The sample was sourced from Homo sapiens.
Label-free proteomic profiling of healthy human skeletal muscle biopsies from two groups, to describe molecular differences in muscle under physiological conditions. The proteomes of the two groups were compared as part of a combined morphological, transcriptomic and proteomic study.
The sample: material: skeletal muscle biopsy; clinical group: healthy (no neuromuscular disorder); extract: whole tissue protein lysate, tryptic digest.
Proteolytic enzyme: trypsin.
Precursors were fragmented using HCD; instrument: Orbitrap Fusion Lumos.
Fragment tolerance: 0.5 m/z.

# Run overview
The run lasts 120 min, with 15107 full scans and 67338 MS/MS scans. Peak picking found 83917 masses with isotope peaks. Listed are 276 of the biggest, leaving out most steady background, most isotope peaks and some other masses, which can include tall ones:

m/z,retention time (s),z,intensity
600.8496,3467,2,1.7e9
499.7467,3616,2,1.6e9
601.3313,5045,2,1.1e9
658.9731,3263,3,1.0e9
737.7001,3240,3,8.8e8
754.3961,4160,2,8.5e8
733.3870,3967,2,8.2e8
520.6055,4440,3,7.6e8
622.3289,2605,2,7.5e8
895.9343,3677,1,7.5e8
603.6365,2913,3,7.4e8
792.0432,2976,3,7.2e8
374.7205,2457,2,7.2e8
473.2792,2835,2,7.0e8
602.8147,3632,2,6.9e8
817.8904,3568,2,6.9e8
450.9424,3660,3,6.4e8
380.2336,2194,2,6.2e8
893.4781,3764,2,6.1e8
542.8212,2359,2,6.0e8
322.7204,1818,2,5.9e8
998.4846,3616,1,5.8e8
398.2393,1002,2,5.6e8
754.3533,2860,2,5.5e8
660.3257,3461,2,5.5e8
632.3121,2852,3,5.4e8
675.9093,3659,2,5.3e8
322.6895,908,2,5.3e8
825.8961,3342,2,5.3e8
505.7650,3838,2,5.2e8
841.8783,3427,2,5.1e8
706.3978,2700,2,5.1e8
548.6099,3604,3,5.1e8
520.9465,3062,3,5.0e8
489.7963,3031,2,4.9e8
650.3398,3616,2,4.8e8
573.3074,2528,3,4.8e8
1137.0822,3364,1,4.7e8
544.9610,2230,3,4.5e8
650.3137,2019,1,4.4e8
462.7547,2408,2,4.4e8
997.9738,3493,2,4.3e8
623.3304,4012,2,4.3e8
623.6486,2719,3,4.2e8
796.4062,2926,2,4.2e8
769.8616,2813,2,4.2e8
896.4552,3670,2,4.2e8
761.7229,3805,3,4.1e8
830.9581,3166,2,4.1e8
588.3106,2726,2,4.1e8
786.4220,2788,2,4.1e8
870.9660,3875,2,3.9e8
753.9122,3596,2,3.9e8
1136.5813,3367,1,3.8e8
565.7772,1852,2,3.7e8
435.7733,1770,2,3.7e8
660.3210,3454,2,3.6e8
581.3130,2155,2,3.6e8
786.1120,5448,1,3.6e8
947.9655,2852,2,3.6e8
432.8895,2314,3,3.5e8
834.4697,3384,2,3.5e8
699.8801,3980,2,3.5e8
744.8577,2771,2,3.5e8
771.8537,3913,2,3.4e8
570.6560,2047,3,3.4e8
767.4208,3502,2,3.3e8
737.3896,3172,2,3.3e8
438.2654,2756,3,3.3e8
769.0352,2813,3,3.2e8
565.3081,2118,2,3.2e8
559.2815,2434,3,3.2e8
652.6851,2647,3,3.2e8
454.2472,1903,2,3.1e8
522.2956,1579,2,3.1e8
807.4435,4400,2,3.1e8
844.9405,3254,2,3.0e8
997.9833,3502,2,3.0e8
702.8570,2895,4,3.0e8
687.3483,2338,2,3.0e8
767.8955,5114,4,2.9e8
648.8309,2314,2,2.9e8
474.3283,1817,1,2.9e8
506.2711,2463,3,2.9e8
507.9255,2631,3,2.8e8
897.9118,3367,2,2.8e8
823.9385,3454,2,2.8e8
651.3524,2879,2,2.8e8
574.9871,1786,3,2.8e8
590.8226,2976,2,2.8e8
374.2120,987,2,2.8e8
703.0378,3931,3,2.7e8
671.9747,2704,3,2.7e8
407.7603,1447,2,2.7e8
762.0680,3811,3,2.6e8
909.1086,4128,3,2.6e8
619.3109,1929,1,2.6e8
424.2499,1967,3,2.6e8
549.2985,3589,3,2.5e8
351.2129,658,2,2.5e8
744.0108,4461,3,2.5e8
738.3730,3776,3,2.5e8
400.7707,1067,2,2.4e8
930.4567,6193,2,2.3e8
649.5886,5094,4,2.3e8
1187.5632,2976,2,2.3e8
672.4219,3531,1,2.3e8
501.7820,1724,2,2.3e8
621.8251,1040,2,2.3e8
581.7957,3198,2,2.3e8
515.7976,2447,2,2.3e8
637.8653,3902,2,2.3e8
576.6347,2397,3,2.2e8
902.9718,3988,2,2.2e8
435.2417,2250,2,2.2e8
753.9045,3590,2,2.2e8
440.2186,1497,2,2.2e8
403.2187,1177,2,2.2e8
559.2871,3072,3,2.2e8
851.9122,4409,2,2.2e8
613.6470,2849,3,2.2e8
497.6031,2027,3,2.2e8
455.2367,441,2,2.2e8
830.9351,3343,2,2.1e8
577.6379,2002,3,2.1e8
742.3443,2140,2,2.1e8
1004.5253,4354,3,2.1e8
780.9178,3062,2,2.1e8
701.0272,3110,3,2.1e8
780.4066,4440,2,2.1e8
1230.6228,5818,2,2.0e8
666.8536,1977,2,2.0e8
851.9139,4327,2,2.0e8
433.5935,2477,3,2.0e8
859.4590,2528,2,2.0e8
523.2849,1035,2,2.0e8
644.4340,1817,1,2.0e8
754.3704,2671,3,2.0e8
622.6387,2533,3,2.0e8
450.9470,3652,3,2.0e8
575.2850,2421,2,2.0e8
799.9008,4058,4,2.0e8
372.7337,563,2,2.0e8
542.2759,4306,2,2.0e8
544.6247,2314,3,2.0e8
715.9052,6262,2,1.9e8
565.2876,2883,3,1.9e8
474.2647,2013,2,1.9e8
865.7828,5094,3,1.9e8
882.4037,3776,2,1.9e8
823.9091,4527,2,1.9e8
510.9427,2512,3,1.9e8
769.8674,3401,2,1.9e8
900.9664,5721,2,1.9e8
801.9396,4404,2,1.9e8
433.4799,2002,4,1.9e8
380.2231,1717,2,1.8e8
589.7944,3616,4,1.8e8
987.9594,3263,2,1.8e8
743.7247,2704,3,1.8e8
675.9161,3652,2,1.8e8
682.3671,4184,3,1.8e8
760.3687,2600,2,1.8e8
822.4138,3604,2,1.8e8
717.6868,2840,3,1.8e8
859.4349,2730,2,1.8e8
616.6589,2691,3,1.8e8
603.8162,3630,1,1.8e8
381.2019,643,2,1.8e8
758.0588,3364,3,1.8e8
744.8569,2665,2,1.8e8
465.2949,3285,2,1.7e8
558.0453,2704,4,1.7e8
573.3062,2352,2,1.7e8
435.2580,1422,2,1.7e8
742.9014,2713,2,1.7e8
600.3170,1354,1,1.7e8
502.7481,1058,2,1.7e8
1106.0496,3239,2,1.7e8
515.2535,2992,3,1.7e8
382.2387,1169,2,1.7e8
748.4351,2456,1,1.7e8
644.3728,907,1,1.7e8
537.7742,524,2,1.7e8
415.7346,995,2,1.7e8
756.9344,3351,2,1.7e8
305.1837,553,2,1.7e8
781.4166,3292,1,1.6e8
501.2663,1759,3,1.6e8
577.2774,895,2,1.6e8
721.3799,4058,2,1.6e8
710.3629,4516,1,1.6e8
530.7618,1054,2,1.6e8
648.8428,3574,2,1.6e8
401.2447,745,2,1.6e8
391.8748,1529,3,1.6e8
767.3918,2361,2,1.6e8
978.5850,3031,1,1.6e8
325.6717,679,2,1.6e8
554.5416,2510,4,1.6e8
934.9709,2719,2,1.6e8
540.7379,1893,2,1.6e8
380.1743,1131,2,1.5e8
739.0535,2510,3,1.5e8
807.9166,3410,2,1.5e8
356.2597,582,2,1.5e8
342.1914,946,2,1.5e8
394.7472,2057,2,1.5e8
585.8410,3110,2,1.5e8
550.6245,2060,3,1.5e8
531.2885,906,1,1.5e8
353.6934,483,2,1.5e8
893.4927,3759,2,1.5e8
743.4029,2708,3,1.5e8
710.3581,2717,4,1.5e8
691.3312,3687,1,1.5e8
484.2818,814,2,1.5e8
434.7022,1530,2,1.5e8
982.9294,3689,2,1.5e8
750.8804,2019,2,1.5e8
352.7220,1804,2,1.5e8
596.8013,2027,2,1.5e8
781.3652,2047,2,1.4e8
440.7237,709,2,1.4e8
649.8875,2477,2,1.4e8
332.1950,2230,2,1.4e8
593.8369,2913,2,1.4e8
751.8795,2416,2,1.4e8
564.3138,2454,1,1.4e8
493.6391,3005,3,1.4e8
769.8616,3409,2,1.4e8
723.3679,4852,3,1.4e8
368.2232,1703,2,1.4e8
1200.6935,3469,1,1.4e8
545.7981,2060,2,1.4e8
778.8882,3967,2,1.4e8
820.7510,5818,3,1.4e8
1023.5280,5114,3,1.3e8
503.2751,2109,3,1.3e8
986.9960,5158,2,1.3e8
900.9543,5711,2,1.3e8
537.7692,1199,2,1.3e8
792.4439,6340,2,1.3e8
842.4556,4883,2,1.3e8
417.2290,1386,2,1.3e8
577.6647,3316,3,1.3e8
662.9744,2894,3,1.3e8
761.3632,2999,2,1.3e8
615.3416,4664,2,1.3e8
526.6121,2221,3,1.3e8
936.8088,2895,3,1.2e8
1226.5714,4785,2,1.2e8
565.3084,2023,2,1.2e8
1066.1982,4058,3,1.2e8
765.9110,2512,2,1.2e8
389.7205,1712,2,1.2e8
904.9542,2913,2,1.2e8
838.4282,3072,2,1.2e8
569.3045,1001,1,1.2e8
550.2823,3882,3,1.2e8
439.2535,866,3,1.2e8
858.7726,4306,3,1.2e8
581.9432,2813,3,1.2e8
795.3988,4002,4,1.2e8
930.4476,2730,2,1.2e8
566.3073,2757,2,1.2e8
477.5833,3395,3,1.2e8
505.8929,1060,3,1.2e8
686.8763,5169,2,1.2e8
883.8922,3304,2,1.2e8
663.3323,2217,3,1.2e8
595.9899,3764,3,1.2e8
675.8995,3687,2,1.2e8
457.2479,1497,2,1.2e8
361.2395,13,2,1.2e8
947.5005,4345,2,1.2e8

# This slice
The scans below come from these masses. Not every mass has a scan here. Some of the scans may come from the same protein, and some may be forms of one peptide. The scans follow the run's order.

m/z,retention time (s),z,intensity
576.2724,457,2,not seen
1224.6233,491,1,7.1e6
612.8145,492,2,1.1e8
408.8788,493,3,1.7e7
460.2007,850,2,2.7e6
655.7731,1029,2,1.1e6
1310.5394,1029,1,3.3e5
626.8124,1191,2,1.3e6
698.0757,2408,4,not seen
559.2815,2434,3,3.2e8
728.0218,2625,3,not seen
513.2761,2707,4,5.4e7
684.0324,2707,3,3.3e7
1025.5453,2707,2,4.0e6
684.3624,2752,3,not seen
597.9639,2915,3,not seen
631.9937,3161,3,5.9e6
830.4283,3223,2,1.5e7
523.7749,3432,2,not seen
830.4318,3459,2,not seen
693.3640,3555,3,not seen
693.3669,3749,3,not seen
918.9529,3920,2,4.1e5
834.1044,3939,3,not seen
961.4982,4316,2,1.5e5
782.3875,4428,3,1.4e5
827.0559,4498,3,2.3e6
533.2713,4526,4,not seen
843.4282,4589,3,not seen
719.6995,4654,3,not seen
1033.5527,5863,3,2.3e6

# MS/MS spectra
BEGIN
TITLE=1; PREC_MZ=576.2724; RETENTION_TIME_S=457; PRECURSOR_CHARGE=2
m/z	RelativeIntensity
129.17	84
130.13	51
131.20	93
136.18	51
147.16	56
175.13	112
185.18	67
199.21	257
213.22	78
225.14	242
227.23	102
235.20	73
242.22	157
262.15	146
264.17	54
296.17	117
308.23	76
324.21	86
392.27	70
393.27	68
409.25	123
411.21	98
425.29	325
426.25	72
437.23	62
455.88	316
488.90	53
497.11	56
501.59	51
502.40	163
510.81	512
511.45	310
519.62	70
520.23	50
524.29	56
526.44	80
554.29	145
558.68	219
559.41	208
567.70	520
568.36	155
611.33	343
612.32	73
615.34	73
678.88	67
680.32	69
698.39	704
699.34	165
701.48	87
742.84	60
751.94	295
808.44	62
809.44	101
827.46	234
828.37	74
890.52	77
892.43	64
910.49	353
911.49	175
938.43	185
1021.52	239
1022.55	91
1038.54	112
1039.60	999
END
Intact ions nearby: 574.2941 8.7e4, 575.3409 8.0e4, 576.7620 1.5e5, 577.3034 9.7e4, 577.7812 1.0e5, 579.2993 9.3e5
Possible peptides:
1. LQT[Dehydrated]ESGEYSR	0.90
Fragment ions: imm. Y 136.18 | y1 175.13 | b2-NH3 225.14 | b2 242.22 | y2 262.15 | b3-NH3 308.23 | y3 425.29 | b4-NH3 437.23 | y8^2 455.88 | y9-H2O^2 510.81 | b5-NH3 524.29 | y4 554.29 | precursor-H2O^2 567.70 | y5 611.33 | y5+i 612.32 | y6-H2O 680.32 | y6 698.39 | y6+i 699.34 | y7-H2O 809.44 | y7 827.46 | y7+i 828.37 | b8 890.52 | y8-H2O 892.43 | y8 910.49 | y8+i 911.49 | y9-NH3 1021.52 | y9-NH3+i 1022.55 | y9 1038.54

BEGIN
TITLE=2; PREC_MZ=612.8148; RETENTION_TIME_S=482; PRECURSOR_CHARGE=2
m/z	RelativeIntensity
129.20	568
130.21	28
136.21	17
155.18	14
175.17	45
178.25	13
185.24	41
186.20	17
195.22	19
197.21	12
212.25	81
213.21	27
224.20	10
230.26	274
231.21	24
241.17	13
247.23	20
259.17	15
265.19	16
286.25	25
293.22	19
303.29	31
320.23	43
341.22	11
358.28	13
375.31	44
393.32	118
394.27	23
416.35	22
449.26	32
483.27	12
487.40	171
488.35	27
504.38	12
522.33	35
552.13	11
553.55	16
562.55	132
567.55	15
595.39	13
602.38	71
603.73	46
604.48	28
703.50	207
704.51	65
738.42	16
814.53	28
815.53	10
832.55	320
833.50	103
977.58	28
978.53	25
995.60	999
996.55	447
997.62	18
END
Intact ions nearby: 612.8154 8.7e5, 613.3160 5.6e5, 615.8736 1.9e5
Possible peptides:
1. TKYETDAIQR	0.99
Fragment ions: imm. Y 136.21 | y1 175.17 | b2-H2O 212.25 | b2 230.26 | y2-NH3 286.25 | y2 303.29 | b3-H2O 375.31 | b3 393.32 | b3+i 394.27 | y3 416.35 | y4 487.40 | y4+i 488.35 | b4 522.33 | y9^2 562.55 | y5 602.38 | y6 703.50 | y6+i 704.51 | b6 738.42 | y7-H2O 814.53 | y7 832.55 | y7+i 833.50 | y8-H2O 977.58 | y8 995.60 | y8+i 996.55

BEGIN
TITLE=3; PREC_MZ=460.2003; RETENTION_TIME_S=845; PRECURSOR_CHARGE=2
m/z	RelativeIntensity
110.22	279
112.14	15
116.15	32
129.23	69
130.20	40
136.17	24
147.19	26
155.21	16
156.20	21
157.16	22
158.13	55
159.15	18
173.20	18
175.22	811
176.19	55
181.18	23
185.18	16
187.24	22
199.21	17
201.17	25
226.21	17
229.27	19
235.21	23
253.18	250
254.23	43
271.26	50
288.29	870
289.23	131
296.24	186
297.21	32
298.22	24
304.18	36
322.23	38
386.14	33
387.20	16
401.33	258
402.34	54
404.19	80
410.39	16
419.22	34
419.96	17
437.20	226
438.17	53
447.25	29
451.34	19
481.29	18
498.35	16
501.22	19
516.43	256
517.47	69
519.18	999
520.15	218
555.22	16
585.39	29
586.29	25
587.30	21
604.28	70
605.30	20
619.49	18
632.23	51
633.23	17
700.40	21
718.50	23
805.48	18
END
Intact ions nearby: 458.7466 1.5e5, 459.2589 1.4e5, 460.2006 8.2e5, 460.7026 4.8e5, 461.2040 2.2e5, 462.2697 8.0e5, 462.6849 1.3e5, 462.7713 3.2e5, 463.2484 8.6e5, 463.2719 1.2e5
Possible peptides:
1. HDC[Trioxidation]DLLR	0.90
Fragment ions: y1-H2O 157.16 | y1-NH3 158.13 | y1 175.22 | b2-H2O 235.21 | b2 253.18 | y2-NH3 271.26 | y2 288.29 | b3-H2O 386.14 | y3 401.33 | y3+i 402.34 | b3 404.19 | y4 516.43 | y4+i 517.47 | b4 519.18 | b4+i 520.15 | a5 604.28 | b5 632.23 | b5+i 633.23

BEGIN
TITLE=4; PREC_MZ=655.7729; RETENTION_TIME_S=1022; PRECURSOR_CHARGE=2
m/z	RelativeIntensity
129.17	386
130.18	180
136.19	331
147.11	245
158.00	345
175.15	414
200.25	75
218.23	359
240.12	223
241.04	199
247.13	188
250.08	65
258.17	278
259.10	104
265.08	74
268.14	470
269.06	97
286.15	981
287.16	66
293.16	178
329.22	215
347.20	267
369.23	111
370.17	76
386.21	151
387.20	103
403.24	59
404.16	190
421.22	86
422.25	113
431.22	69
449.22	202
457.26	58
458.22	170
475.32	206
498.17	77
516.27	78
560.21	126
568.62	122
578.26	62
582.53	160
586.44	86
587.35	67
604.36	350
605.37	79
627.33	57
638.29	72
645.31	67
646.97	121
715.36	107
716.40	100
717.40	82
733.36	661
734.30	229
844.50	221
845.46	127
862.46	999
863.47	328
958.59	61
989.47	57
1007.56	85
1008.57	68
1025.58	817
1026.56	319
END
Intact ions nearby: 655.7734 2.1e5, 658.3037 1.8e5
Possible peptides:
1. [Formyl]-EQYEEEQEAK	0.90
Fragment ions: y1-H2O 129.17 | imm. Y 136.19 | y1 147.11 | b1 158.00 | y2-H2O 200.25 | y2 218.23 | a2 258.17 | b2-H2O 268.14 | b2 286.15 | y3-H2O 329.22 | y3 347.20 | a3 421.22 | b3-H2O 431.22 | b3 449.22 | y4-H2O 457.26 | y4-NH3 458.22 | y4 475.32 | b4-H2O 560.21 | b4 578.26 | y5 604.36 | y5+i 605.37 | precursor-H2O^2 646.97 | y6-H2O 715.36 | y6 733.36 | y6+i 734.30 | y7 862.46 | y7+i 863.47 | y8 1025.58 | y8+i 1026.56

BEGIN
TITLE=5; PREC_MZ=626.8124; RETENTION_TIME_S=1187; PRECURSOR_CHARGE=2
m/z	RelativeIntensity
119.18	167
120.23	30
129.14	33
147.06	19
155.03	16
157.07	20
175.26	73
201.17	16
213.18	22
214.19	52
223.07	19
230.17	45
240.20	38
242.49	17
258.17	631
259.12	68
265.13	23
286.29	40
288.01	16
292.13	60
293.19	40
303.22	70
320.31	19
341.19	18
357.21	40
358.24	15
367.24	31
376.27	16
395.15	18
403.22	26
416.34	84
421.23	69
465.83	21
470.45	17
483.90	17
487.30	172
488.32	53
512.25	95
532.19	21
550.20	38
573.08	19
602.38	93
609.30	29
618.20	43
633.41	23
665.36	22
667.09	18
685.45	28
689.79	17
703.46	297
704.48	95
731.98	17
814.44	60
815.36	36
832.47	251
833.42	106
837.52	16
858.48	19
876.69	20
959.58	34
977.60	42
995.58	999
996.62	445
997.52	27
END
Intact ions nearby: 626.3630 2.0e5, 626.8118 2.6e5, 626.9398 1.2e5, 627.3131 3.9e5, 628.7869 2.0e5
Possible peptides:
1. [Formyl]-TKYETDAIQR	0.45
2. TK[Formyl]YETDAIQR	0.40
Localization is not certain.
Fragment ions, taking the likeliest candidate: y1 175.26 | a2 230.17 | b2-H2O 240.20 | b2 258.17 | y2-NH3 286.29 | y2 303.22 | b3-H2O 403.22 | y3 416.34 | b3 421.23 | y4 487.30 | y4+i 488.32 | b4 550.20 | y5 602.38 | b5-H2O 633.41 | y6-H2O 685.45 | y6 703.46 | y6+i 704.48 | y7-H2O 814.44 | y7 832.47 | y7+i 833.42 | y8-H2O 977.60 | y8 995.58 | y8+i 996.62

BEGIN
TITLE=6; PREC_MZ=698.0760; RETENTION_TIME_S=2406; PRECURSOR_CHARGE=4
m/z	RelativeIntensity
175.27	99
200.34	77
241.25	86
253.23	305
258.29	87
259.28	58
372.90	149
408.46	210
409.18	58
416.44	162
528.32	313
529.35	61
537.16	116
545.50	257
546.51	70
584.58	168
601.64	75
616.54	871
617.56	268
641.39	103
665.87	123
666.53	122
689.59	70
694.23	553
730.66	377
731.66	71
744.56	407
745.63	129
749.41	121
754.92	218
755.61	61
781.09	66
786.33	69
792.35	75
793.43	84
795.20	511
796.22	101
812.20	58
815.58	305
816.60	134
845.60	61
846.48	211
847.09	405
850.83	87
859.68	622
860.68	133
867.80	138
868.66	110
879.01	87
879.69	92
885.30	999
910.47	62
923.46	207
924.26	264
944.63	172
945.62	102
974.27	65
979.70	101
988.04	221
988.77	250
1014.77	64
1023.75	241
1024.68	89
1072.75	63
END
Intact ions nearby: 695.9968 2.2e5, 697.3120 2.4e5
Possible peptides:
1. HDC[Carbamidomethyl]DLLREQYEEEQEAKAELQR	0.99
Fragment ions: y1 175.27 | b2 253.23 | y6^2 372.90 | y7^2 408.46 | y3 416.44 | b4 528.32 | b4+i 529.35 | y9^2 537.16 | y4 545.50 | y4+i 546.51 | b9^2 or y14^3 584.58 | y10^2 601.64 | y5 616.54 | y5+i 617.56 | b5 641.39 | y11^2 or b10^2 665.87 | y12^2 or b11^2 730.66 | y6 744.56 | y6+i 745.63 | y18^3 754.92 | y19^3 793.43 | b12^2 795.20 | y13^2 812.20 | y7 815.58 | y7+i 816.60 | b13^2 859.68 | b7 910.47 | b14^2 923.46 | y8 944.63 | y8+i 945.62 | b15^2 988.04 | b16-H2O^2 1014.77 | b16^2 1023.75 | y9 1072.75

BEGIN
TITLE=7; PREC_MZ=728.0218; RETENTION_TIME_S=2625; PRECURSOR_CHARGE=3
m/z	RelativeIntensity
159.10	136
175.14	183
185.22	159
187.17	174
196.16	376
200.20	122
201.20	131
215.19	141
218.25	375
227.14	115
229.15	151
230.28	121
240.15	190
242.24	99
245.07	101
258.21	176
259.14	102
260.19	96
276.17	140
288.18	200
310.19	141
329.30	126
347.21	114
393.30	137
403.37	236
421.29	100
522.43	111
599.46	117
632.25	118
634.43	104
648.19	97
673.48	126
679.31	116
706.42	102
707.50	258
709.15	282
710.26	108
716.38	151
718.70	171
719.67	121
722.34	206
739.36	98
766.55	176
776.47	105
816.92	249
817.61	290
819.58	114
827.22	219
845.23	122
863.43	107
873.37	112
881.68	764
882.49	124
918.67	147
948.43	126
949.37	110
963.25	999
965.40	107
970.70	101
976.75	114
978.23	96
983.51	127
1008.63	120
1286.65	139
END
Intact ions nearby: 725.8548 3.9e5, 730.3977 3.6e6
Possible peptides:
1. [Formyl]-TKYETDAIQRTEELEEAK	0.70
2. TK[Formyl]YETDAIQRTEELEEAK	0.15
Localization is not certain.
Fragment ions, taking the likeliest candidate: y2-H2O 200.20 | y2-NH3 201.20 | y2 218.25 | b2 258.21 | y3-H2O 329.30 | y3 347.21 | a3 393.30 | b3-H2O 403.37 | b3 421.29 | a4 522.43 | b5-NH3 634.43 | y11^2 673.48 | y12^2 709.15 | precursor-H2O^3 722.34 | b6 or y13^2 766.55 | y14^2 816.92 | b14-H2O^2 845.23 | y15^2 881.68 | b15^2 918.67 | y8 948.43 | y16^2 963.25

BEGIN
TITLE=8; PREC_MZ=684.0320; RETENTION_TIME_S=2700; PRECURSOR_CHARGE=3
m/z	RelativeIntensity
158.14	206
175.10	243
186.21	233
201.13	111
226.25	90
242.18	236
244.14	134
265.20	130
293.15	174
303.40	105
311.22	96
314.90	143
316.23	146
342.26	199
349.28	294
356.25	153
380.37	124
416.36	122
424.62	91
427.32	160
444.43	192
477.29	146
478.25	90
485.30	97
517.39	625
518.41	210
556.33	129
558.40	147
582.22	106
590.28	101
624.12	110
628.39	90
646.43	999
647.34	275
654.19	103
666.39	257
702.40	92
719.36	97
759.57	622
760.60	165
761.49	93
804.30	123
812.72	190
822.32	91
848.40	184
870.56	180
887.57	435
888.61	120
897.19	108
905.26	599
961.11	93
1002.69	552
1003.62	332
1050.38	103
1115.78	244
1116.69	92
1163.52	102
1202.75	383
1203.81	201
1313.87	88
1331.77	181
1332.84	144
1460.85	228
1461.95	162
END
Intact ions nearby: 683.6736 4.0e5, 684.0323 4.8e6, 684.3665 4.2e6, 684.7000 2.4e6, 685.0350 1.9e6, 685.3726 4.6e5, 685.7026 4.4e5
Possible peptides:
1. IKNAYEESLDQLETLKR	0.99
Fragment ions: y1-NH3 158.14 | y1 175.10 | b2 242.18 | y2 303.40 | b3 356.25 | y6^2 380.37 | y3 416.36 | b4 427.32 | y7^2 444.43 | y4 517.39 | y4+i 518.41 | y9^2 558.40 | b10^2 582.22 | b5 590.28 | y5-H2O 628.39 | y5 646.43 | y5+i 647.34 | y11^2 666.39 | b6-NH3 702.40 | b6 719.36 | y6 759.57 | y6+i 760.60 | y13^2 812.72 | b7 or y14^2 848.40 | y7-NH3 870.56 | y7 887.57 | y7+i 888.61 | y15^2 905.26 | y8 1002.69 | y8+i 1003.62 | y9 1115.78 | y9+i 1116.69 | b10 1163.52 | y10 1202.75 | y10+i 1203.81 | y11 1331.77 | y11+i 1332.84 | y12 1460.85 | y12+i 1461.95

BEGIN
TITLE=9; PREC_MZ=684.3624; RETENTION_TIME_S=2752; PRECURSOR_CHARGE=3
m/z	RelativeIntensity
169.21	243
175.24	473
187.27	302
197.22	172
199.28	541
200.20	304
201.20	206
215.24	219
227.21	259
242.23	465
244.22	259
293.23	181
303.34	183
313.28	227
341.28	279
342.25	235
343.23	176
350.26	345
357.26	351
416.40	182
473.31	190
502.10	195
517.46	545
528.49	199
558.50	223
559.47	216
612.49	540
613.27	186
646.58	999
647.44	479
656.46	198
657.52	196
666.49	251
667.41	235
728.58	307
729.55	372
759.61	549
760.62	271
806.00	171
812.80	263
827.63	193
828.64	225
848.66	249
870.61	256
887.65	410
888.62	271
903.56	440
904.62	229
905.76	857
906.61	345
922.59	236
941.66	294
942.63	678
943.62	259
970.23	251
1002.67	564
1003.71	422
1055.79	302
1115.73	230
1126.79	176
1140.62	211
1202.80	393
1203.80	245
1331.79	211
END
Compared with scan 8, the neutral mass is about 0.99 Da heavier. Shared peaks include that scan's y7, y8, y9, y9^2, y10, y11, y11^2 and y13^2.
Possible peptides:
1. IKN[Deamidated]AYEESLDQLETLKR	0.70
2. IKNAYEESLDQLETLKR at M+1	0.20
Fragment ions, taking the likeliest candidate: y1 175.24 | b2 242.23 | y2 303.34 | b3 357.26 | y3 416.40 | y8^2 502.10 | y4 517.46 | y9^2 558.50 | y5 646.58 | y5+i 647.44 | y11^2 666.49 | y6 759.61 | y6+i 760.62 | y13^2 812.80 | y7-NH3 870.61 | y7 887.65 | y7+i 888.62 | y15^2 905.76 | y8 1002.67 | y8+i 1003.71 | y9 1115.73 | y10 1202.80 | y10+i 1203.80 | y11 1331.79

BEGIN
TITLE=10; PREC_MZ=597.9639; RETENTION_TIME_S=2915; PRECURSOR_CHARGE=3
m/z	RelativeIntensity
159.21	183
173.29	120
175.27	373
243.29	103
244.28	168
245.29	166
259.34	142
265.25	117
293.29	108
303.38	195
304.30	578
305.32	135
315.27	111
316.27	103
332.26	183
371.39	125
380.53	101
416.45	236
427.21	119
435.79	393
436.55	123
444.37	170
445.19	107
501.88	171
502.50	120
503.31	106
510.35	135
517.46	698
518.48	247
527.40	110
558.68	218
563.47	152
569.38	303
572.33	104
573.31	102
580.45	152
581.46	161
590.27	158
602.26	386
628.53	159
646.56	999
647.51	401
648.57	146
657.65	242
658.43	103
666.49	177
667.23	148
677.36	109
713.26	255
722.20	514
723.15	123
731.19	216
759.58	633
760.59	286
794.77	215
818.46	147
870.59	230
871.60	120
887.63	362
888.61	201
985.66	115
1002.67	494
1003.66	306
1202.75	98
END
Against scan 8, the neutral mass is about 258.20 Da lighter. The peaks in common include scan 8's y5, y6, y6^2, y7, y8, y9^2, y10 and y11^2. Shifted by that mass: that scan's b5 to 332.26 (b3 here).
Possible peptides:
1. N[Ammonia-loss]AYEESLDQLETLKR	0.70
Fragment ions: y1 175.27 | y4^2 259.34 | y2 303.38 | a3 304.30 | b3 332.26 | y6^2 380.53 | y3 416.45 | y7^2 or b8-H2O^2 444.37 | y8^2 501.88 | y4 517.46 | y4+i 518.48 | y9^2 558.68 | b5-H2O 572.33 | b5 590.27 | y10^2 602.26 | y5-H2O 628.53 | y5 646.56 | y5+i 647.51 | y11-H2O^2 657.65 | y11^2 666.49 | b6 677.36 | y12^2 731.19 | y6 759.58 | y6+i 760.59 | y7-NH3 870.59 | y7-NH3+i 871.60 | y7 887.63 | y7+i 888.61 | y8-NH3 985.66 | y8 1002.67 | y8+i 1003.66 | y10 1202.75

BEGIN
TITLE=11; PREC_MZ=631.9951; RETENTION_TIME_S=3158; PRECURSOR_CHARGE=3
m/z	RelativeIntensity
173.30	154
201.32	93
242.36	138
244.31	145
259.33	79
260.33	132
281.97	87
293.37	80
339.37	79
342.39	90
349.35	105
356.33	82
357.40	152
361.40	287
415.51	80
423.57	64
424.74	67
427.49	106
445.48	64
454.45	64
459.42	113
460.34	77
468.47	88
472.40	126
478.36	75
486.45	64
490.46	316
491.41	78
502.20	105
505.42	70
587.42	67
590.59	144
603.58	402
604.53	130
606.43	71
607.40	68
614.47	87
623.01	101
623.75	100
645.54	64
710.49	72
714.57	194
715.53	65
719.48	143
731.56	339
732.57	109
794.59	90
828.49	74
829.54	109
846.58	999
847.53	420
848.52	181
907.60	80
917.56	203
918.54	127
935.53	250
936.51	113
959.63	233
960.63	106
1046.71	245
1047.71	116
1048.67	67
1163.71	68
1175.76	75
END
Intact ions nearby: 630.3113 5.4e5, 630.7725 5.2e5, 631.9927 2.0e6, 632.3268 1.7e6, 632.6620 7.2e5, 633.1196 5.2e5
Compared with scan 8, this peptide measures about 156.11 Da lighter. The peaks in common include that scan's b2, b3, b4, b5, b6 and b10. Moved by the same mass: scan 8's y3 to 260.33 (y2 here), y4 to 361.40 (y3 here), y5 to 490.46 (y4 here), y6 to 603.58 (y5 here), y7 to 731.56 (y6 here).
Possible peptides:
1. IKNAYEESLDQLETLK	0.99
Fragment ions: b2 242.36 | y2 260.33 | b3-NH3 339.37 | b3 356.33 | y3 361.40 | b7^2 424.74 | b4 427.49 | b8-H2O^2 459.42 | b8^2 468.47 | y4-H2O 472.40 | y4 490.46 | y4+i 491.41 | b5 590.59 | y5 603.58 | y5+i 604.53 | y6-NH3 714.57 | y6-NH3+i 715.53 | b6 719.48 | y6 731.56 | y6+i 732.57 | y7-H2O 828.49 | y7-NH3 829.54 | y7 846.58 | y7+i 847.53 | b8-H2O 917.56 | b8-H2O+i 918.54 | b8 935.53 | b8+i 936.51 | y8 959.63 | y8+i 960.63 | y9 1046.71 | y9+i 1047.71 | b9 1048.67 | b10 1163.71 | y10 1175.76

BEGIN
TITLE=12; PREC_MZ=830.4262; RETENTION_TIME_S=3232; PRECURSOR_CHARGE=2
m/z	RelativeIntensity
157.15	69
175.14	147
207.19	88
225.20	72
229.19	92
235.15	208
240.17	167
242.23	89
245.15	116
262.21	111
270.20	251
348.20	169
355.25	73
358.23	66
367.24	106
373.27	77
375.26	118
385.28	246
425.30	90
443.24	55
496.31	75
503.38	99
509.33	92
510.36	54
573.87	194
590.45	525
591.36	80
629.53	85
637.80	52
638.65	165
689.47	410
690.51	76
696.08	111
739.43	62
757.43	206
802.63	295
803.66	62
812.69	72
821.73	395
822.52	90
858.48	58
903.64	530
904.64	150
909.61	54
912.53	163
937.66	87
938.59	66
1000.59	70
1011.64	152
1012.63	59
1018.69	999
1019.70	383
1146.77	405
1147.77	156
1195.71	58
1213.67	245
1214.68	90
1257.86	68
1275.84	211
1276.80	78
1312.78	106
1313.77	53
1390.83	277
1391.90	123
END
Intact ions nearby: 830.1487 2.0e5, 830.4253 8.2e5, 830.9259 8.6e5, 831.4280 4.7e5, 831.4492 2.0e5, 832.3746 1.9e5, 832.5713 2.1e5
Possible peptides:
1. [Formyl]-QLDEKDTLVSQLSR	0.85
Fragment ions: b1 157.15 | y1 175.14 | a2 242.23 | y2-NH3 245.15 | y2 262.21 | b2 270.20 | y3-NH3 358.23 | b3-H2O 367.24 | y3 375.26 | b3 385.28 | b4-H2O 496.31 | y4 503.38 | y10^2 573.87 | y5 590.45 | y5+i 591.36 | y11-H2O^2 629.53 | y11^2 638.65 | y6 689.47 | y6+i 690.51 | y12^2 696.08 | b6-H2O 739.43 | b6 757.43 | y7 802.63 | y7+i 803.66 | precursor-H2O^2 821.73 | b7 858.48 | y8 903.64 | y8+i 904.64 | y9-H2O 1000.59 | y9 1018.69 | y9+i 1019.70 | y10 1146.77 | y10+i 1147.77 | y11-H2O 1257.86 | y11 1275.84 | y11+i 1276.80 | y12 1390.83 | y12+i 1391.90

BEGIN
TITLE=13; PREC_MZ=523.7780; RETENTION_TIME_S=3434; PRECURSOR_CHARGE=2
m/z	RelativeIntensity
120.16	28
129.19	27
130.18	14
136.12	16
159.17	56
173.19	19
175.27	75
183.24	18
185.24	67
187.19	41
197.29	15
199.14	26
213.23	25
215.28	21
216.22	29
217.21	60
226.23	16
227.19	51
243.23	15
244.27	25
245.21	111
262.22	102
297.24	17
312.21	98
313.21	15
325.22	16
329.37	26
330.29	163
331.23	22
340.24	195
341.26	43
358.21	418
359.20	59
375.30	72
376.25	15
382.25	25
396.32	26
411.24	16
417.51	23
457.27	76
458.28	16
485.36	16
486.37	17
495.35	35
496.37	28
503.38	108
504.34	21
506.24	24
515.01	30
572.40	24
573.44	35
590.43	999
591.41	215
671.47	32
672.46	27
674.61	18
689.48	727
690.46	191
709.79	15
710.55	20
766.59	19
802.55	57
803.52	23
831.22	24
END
Relative to scan 12, this peptide measures about 613.30 Da lighter. Recurring here: scan 12's y1, y2, y3, y4, y5, y6 and y7.
Possible peptides:
1. [Formyl]-DTLVSQLSR	0.80
Fragment ions: y1 175.27 | a2 217.21 | b2-H2O 227.19 | y2-H2O 244.27 | b2 or y2-NH3 245.21 | y2 262.22 | a3 330.29 | b3-H2O 340.24 | b3 358.21 | b3+i 359.20 | y3 375.30 | y3+i 376.25 | b4 457.27 | b4+i 458.28 | y4 503.38 | y4+i 504.34 | y5-H2O 572.40 | y5-NH3 573.44 | y5 590.43 | y5+i 591.41 | y6-H2O 671.47 | y6 689.48 | y6+i 690.46 | y7 802.55 | y7+i 803.52

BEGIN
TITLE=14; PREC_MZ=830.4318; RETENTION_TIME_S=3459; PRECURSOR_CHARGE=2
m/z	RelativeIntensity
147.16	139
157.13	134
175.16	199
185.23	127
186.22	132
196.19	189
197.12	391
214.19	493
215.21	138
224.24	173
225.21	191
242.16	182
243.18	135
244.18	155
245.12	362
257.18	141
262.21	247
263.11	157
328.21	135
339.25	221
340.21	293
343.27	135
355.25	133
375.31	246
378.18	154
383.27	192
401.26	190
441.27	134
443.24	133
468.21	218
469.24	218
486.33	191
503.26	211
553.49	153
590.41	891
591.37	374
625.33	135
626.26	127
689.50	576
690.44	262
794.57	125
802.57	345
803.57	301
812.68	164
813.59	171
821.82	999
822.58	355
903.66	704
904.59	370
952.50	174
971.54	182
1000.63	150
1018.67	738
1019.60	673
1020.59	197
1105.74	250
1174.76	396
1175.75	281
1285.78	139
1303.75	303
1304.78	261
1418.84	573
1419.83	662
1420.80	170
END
Same precursor as scan 12, but 4 min later. A modification may sit on another residue here, which would move the fragments between the two sites. Shared peaks include that scan's y2, y3, y4, y5, y6, y7, y8 and y9.
Possible peptides:
1. QLDEK[Formyl]DTLVSQLSR	0.90
Fragment ions: y1-H2O 157.13 | y1 175.16 | a2 214.19 | b2-H2O 224.24 | b2-NH3 225.21 | b2 242.16 | y2-H2O 244.18 | y2 262.21 | b3-H2O 339.25 | b3-NH3 340.21 | y3 375.31 | b4-H2O 468.21 | b4 486.33 | y4 503.26 | y5 590.41 | y5+i 591.37 | b5-NH3 625.33 | y6 689.50 | y6+i 690.44 | y7 802.57 | precursor-H2O^2 821.82 | y8 903.66 | y8+i 904.59 | b8 971.54 | y9-H2O 1000.63 | y9 1018.67 | y10 1174.76 | y10+i 1175.75 | b11 or y11-H2O 1285.78 | y11 1303.75 | y11+i 1304.78 | y12 1418.84

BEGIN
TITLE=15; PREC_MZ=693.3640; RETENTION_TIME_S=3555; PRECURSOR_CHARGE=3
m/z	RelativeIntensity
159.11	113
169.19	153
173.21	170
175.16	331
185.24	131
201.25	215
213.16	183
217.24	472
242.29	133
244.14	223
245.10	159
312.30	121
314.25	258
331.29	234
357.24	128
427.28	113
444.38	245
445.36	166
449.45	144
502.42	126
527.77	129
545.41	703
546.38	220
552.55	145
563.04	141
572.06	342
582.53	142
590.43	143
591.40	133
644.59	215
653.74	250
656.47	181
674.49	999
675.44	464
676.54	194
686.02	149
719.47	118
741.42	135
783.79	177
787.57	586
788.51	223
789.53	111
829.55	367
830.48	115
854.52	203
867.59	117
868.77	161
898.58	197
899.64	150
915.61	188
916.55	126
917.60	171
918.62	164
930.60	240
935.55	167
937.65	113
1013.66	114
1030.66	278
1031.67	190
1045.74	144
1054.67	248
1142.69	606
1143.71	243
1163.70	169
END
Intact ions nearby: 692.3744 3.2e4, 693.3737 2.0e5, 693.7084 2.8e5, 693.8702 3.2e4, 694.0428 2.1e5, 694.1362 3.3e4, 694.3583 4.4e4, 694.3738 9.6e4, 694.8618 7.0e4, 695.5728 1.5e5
Relative to scan 8, this peptide measures about 28.00 Da heavier. Recurring here: that scan's b2, b4, b5, b6, b10, b10^2 and y1. Moved by the same mass: that scan's y2 to 331.29, y3 to 444.38, y4 to 545.41, y5 to 674.49, y6 to 787.57.
Possible peptides:
1. IKNAYEESLDQLETLK[Formyl]R	0.90
Fragment ions: y1 175.16 | b2 242.29 | y2-NH3 314.25 | y2 331.29 | b4 427.28 | y3 444.38 | y4 545.41 | y4+i 546.38 | y9^2 572.06 | b10^2 582.53 | b5 590.43 | y5-H2O 656.47 | y5 674.49 | y5+i 675.44 | b6 719.47 | y6 787.57 | y6+i 788.51 | y7-NH3 898.58 | y7 915.61 | y7+i 916.55 | b8 935.55 | y8 1030.66 | y8+i 1031.67 | b10 1163.70

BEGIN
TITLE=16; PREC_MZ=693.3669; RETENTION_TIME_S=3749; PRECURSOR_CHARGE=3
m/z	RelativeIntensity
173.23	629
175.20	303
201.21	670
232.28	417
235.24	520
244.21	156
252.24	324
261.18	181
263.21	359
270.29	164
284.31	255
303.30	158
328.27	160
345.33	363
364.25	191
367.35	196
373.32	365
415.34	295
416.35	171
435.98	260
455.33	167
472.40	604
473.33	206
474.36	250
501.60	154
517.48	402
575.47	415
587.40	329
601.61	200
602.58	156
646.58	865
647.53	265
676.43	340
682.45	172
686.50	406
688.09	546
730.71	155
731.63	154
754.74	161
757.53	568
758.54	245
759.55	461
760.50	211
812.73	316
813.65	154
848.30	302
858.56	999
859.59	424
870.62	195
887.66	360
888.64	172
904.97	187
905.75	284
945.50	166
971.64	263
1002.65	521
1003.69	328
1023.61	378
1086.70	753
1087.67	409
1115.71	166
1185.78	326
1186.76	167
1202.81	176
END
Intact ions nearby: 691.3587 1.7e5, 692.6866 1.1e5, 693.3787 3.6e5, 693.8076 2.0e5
Against scan 8, the neutral mass is about 28.00 Da heavier. Recurring here: scan 8's y5, y6, y7, y8, y9, y10, y13^2 and y15^2. Shifted by that mass: scan 8's b2 to 270.29, b4 to 455.33.
Possible peptides:
1. [Formyl]-IKNAYEESLDQLETLKR	0.65
2. IK[Formyl]NAYEESLDQLETLKR	0.20
Localization is not certain.
Fragment ions, taking the likeliest candidate: y1 175.20 | b2-H2O 252.24 | b2 270.29 | y2 303.30 | b3-NH3 367.35 | b4 455.33 | y4 517.48 | y5 646.58 | y5+i 647.53 | y6 759.55 | y6+i 760.50 | y13^2 812.73 | y14^2 848.30 | y7-NH3 870.62 | y7 887.66 | y15^2 904.97 | b8-H2O 945.50 | y8 1002.65 | y8+i 1003.69 | y9 1115.71 | y10 1202.81

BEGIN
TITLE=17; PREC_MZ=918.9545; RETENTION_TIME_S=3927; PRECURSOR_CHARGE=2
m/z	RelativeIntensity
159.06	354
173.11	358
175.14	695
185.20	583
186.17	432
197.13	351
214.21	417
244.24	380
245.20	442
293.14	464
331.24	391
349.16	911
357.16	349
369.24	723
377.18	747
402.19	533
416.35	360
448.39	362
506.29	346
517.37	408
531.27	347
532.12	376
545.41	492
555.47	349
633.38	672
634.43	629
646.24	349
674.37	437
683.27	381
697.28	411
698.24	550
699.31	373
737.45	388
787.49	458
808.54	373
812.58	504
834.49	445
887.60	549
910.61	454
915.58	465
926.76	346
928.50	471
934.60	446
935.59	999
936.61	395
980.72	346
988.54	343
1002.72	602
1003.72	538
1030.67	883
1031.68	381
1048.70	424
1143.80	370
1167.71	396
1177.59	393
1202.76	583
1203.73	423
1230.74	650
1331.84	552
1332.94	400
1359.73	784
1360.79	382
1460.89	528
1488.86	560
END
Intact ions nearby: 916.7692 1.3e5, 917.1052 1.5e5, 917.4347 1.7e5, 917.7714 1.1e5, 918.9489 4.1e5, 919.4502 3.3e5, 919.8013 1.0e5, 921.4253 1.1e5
Against scan 8, this peptide measures about 213.18 Da lighter. Shared peaks include scan 8's y3, y4, y7, y8, y10, y11, y12 and y13^2. Shifted by that mass: scan 8's b4 to 214.21 (b2 here), b5 to 377.18 (b3 here), b6 to 506.29 (b4 here).
Possible peptides:
1. [Formyl]-NAYEESLDQLETLKR	0.65
2. NAYEESLDQLETLK[Formyl]R	0.20
Localization is not certain.
Fragment ions, taking the likeliest candidate: y1 175.14 | b2-NH3 197.13 | b2 214.21 | a3 349.16 | b3 377.18 | y3 416.35 | b4 506.29 | y4 517.37 | y13^2 812.58 | y7 887.60 | y8 1002.72 | y10 1202.76 | y10+i 1203.73 | y11 1331.84 | y11+i 1332.94 | y12 1460.89

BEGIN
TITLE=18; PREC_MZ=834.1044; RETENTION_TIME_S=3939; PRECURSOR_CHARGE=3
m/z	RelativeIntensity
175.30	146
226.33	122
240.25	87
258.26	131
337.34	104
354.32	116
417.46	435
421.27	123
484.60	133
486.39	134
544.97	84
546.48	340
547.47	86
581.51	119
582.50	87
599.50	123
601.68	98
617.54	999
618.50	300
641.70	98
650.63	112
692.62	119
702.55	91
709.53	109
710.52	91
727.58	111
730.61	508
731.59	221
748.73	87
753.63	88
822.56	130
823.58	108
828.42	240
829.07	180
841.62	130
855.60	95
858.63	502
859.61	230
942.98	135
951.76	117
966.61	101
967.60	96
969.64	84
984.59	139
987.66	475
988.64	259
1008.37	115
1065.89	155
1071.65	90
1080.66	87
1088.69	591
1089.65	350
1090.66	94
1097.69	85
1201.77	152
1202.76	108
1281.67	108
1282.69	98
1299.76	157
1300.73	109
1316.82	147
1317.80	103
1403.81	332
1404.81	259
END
Possible peptides:
1. ENKNLQQEISDLTEQIAEGGKR	0.90
Fragment ions: y1 175.30 | b3-H2O 354.32 | y4 417.46 | b4 486.39 | y10^2 544.97 | y5 546.48 | y5+i 547.47 | b5-H2O 581.51 | b5 or y6-H2O 599.50 | y11^2 601.68 | y6 617.54 | y6+i 618.50 | b11^2 650.63 | y13^2 702.55 | b6-H2O 709.53 | b6 727.58 | y7 730.61 | y7+i 731.59 | b13-H2O^2 748.73 | precursor-H2O^3 828.42 | y8-NH3 841.62 | b7 855.60 | y8 858.63 | y8+i 859.61 | y17^2 951.76 | b8-H2O 966.61 | b8 984.59 | y9 987.66 | y9+i 988.64 | y18^2 1008.37 | b9-NH3 1080.66 | y10 1088.69 | y10+i 1089.65 | b9 1097.69 | y11 1201.77 | y11+i 1202.76 | b11 1299.76 | b11+i 1300.73 | y12 1316.82 | y12+i 1317.80 | y13 1403.81 | y13+i 1404.81

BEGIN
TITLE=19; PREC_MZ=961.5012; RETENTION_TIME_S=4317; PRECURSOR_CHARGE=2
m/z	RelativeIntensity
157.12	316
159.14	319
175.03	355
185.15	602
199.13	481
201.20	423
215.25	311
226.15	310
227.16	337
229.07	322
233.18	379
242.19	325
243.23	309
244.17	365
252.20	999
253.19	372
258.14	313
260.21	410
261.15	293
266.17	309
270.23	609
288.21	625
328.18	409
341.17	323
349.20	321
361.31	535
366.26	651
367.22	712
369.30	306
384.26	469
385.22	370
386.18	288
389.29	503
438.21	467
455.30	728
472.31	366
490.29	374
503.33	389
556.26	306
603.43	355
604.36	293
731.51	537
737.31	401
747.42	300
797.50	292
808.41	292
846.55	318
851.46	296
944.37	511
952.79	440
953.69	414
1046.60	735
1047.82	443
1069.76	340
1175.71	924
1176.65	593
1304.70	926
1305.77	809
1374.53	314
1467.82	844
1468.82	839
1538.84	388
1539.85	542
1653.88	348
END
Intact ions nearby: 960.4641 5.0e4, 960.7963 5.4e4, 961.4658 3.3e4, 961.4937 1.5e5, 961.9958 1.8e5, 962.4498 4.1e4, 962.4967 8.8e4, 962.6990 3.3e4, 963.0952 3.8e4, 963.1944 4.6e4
Against scan 11, this peptide measures about 28.02 Da heavier. Shared peaks include that scan's y2, y3, y4, y5, y6, y7, y9 and y10. Moved by the same mass: that scan's b2 to 270.23, b3 to 384.26, b4 to 455.30, b6 to 747.42.
Possible peptides:
1. [Formyl]-IKNAYEESLDQLETLK	0.75
2. IK[Formyl]NAYEESLDQLETLK	0.15
Localization is not certain.
Fragment ions, taking the likeliest candidate: a2 242.19 | b2-H2O 252.20 | y2 260.21 | b2 270.23 | y3 361.31 | b3-H2O 366.26 | b3-NH3 367.22 | b3 384.26 | b4 455.30 | y4 490.29 | y5 603.43 | y6 731.51 | b6 747.42 | y7 846.55 | precursor-H2O^2 952.79 | y9 1046.60 | y10 1175.71 | y10+i 1176.65 | y11 1304.70 | y11+i 1305.77 | y12 1467.82 | y12+i 1468.82 | y13 1538.84

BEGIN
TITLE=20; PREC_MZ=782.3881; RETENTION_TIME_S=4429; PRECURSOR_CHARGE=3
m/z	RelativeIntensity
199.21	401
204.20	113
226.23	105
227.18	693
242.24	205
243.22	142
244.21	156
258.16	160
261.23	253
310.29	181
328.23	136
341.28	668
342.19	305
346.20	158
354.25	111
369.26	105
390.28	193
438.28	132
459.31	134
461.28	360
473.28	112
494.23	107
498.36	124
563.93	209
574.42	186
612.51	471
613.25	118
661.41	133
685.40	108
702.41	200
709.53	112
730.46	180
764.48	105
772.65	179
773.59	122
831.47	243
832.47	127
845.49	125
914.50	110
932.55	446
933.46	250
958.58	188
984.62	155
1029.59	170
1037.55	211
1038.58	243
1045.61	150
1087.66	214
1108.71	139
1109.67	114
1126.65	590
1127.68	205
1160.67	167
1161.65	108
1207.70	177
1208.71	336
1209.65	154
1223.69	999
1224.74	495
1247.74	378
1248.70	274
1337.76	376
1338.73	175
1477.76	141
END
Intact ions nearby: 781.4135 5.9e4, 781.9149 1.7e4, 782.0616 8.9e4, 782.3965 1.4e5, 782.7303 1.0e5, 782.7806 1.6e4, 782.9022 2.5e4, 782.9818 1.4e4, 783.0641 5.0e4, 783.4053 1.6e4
Possible peptides:
1. ENKNLQQEISDLTEQIAEGGK at M+1	0.55
2. ENKNLQQ[Deamidated]EISDLTEQIAEGGK	0.15
3. ENKN[Deamidated]LQQEISDLTEQIAEGGK	0.10
Fragment ions, taking the likeliest candidate: y2 204.20 | b2-H2O 226.23 | b2-NH3 227.18 | b2 or y3-NH3 244.21 | y3 261.23 | b3-H2O 354.25 | y4 390.28 | y5 461.28 | y6 574.42 | y7-NH3 685.40 | y7 702.41 | y8 831.47 | y8+i 832.47 | y9-H2O 914.50 | y9 932.55 | y9+i 933.46 | b8 984.62 | y10 1045.61 | y11 1160.67 | y11+i 1161.65 | y12 1247.74 | y12+i 1248.70

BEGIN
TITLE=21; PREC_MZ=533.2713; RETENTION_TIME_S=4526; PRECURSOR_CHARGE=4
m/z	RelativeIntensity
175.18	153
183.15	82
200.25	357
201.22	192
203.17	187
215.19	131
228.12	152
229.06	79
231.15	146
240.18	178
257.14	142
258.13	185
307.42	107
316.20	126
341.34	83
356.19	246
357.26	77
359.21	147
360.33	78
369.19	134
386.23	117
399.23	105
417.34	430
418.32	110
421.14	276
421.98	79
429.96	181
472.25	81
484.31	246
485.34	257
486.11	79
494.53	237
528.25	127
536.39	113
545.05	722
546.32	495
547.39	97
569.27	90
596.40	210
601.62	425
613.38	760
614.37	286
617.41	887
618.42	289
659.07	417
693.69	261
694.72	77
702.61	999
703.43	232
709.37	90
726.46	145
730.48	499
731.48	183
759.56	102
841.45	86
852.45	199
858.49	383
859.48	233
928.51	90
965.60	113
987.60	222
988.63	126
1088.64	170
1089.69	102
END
Compared with scan 18, this peptide measures about 370.24 Da lighter. Shared peaks include scan 18's y1, y4, y5, y6, y7, y10^2, y11^2 and y13^2.
Possible peptides:
1. NLQQEISDLTEQ[Deamidated]IAEGGKR	0.80
2. NLQQEISDLTEQIAEGGKR at M+1	0.05
A deamidated peptide is hard to tell from a heavier isotope of the unmodified one.
Fragment ions, taking the likeliest candidate: y1 175.18 | a2 200.25 | b2 228.12 | b3 356.19 | b3+i 357.26 | y3 360.33 | y4 417.34 | y4+i 418.32 | b4 484.31 | y10^2 545.05 | y5 546.32 | y5+i 547.39 | y11^2 601.62 | b5 613.38 | b5+i 614.37 | y6 617.41 | y6+i 618.42 | y13^2 702.61 | b6-NH3 709.37 | b6 726.46 | y7 730.48 | y7+i 731.48 | y14^2 759.56 | y8 859.48 | b8 928.51

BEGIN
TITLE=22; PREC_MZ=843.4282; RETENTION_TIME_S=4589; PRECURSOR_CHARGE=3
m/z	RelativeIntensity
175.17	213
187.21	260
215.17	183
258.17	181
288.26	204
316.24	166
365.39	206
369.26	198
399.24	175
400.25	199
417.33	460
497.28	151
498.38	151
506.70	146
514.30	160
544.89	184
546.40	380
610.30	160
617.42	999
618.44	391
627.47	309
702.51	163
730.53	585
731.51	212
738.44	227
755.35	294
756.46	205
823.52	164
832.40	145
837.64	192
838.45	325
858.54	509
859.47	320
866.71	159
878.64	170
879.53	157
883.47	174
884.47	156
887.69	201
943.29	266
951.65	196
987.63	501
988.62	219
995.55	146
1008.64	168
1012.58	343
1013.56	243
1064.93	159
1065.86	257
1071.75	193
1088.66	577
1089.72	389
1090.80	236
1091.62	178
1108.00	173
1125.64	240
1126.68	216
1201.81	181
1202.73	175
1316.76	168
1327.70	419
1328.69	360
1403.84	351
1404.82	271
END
Compared with scan 18, the neutral mass is about 27.97 Da heavier. Shared peaks include scan 18's y9, y10, y10^2, y11, y12, y13, y13^2 and y17^2. Shifted by that mass: scan 18's b4 to 514.30, b6 to 755.35, b7 to 883.47, b8 to 1012.58, b9 to 1125.64.
Possible peptides:
1. [Formyl]-ENKNLQQEISDLTEQIAEGGKR	0.55
Fragment ions: y1 175.17 | b3 400.25 | y4 417.33 | b4-NH3 497.28 | y14^3 or b8^2 506.70 | b4 514.30 | y10^2 544.89 | y5 546.40 | b5-NH3 610.30 | y6 617.42 | y6+i 618.44 | b5 627.47 | y13^2 702.51 | y7 730.53 | y7+i 731.51 | b6-NH3 738.44 | b6 755.35 | y15^2 823.52 | precursor-H2O^3 837.64 | y8 858.54 | y8+i 859.47 | y16-H2O^2 878.64 | b7 883.47 | y16^2 887.69 | y17^2 951.65 | y9 987.63 | y9+i 988.62 | b8-NH3 995.55 | b8 1012.58 | b8+i 1013.56 | y10 1088.66 | y10+i 1089.72 | b9 1125.64 | b9+i 1126.68 | y11 1201.81 | y12 1316.76 | b11 1327.70 | b11+i 1328.69 | y13 1403.84 | y13+i 1404.82

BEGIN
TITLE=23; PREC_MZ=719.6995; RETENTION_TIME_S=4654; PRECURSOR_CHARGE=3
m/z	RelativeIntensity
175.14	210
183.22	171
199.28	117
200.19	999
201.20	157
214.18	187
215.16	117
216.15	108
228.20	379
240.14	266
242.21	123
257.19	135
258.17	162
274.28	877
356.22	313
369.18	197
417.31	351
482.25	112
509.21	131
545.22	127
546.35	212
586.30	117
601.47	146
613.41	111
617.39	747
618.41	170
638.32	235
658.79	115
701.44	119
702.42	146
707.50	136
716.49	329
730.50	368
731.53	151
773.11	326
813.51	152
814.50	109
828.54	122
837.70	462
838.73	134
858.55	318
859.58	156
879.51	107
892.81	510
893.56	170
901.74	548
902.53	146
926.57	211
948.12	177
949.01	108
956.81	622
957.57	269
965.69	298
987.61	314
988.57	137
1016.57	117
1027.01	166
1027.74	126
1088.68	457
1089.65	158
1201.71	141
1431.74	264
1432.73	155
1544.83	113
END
Compared with scan 18, the neutral mass is about 343.21 Da lighter. Shared peaks include scan 18's y5, y6, y7, y8, y9, y10, y10^2 and y11.
Possible peptides:
1. NLQQEIS[Formyl]DLTEQIAEGGKR	0.90
Fragment ions: y1 175.14 | a2 200.19 | b2 228.20 | b3 356.22 | y4 417.31 | y10^2 545.22 | y5 546.35 | y11^2 or y16^3 601.47 | b5 613.41 | y6 617.39 | y6+i 618.41 | y12^2 658.79 | y13-H2O^2 707.50 | y13^2 716.49 | y7 730.50 | y7+i 731.53 | y14^2 773.11 | a7 813.51 | y15-H2O^2 828.54 | y15^2 837.70 | y8 858.55 | y8+i 859.58 | y16^2 901.74 | y17^2 965.69 | y9 987.61 | y9+i 988.57 | y10 1088.68 | y10+i 1089.65 | y11 1201.71 | y13 1431.74 | y13+i 1432.73 | y14 1544.83

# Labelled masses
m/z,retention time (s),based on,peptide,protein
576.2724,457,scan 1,LQT[Dehydrated]ESGEYSR,MYH1
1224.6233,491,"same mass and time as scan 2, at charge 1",TKYETDAIQR,MYH1 (or a close relative)
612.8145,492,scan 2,TKYETDAIQR,MYH1 (or a close relative)
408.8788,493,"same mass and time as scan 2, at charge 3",TKYETDAIQR,MYH1 (or a close relative)
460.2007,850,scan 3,HDC[Trioxidation]DLLR,MYH1 (or a close relative)
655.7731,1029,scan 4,[Formyl]-EQYEEEQEAK,MYH1 (or a close relative)
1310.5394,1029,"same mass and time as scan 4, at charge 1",[Formyl]-EQYEEEQEAK,MYH1 (or a close relative)
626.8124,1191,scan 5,[Formyl]-TKYETDAIQR (site uncertain),MYH1 (or a close relative)
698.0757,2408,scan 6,HDC[Carbamidomethyl]DLLREQYEEEQEAKAELQR,MYH1 (or a close relative)
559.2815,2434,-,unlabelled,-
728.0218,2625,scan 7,[Formyl]-TKYETDAIQRTEELEEAK (site uncertain),MYH1 (or a close relative)
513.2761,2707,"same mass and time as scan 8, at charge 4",IKNAYEESLDQLETLKR,MYH1 (or a close relative)
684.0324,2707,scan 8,IKNAYEESLDQLETLKR,MYH1 (or a close relative)
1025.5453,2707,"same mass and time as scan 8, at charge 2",IKNAYEESLDQLETLKR,MYH1 (or a close relative)
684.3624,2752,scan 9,IKN[Deamidated]AYEESLDQLETLKR (modification uncertain),MYH1 (or a close relative)
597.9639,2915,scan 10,N[Ammonia-loss]AYEESLDQLETLKR (uncertain),"MYH1 (or a close relative), if the peptide is right"
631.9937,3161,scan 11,IKNAYEESLDQLETLK,MYH1 (or a close relative)
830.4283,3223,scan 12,[Formyl]-QLDEKDTLVSQLSR,MYH1
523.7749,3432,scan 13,[Formyl]-DTLVSQLSR (uncertain),"MYH1, if the peptide is right"
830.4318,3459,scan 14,QLDEK[Formyl]DTLVSQLSR,MYH1
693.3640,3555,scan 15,IKNAYEESLDQLETLK[Formyl]R,MYH1 (or a close relative)
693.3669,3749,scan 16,[Formyl]-IKNAYEESLDQLETLKR (site uncertain),MYH1 (or a close relative)
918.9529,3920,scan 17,[Formyl]-NAYEESLDQLETLKR (site uncertain),MYH1 (or a close relative)
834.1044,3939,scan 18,ENKNLQQEISDLTEQIAEGGKR,MYH1 (or a close relative)
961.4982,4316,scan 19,[Formyl]-IKNAYEESLDQLETLK (site uncertain),MYH1 (or a close relative)
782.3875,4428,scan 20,ENKNLQQEISDLTEQIAEGGK at M+1 (uncertain),"MYH1 (or a close relative), if the peptide is right"
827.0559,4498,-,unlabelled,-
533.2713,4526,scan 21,NLQQEISDLTEQ[Deamidated]IAEGGKR (uncertain),MYH1 (or a close relative)
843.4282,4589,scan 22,[Formyl]-ENKNLQQEISDLTEQIAEGGKR (uncertain),"MYH1 (or a close relative), if the peptide is right"
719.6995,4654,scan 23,NLQQEIS[Formyl]DLTEQIAEGGKR,MYH1 (or a close relative)
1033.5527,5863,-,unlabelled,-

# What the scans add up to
- Scans 1, 2, 3, 4, 5, 6, 7, 8, 9, 11, 12, 14, 15, 16, 17, 18, 19, 21 and 23: 12 peptides of Myosin-1 (MYH1, P12882). These scans cover residues 1284-1307, 1342-1363, 1377-1394 and 1488-1526 of its 1939 residues. 10 of the peptides could also come from a close relative. Scans 10, 13, 20 and 22 may belong here too.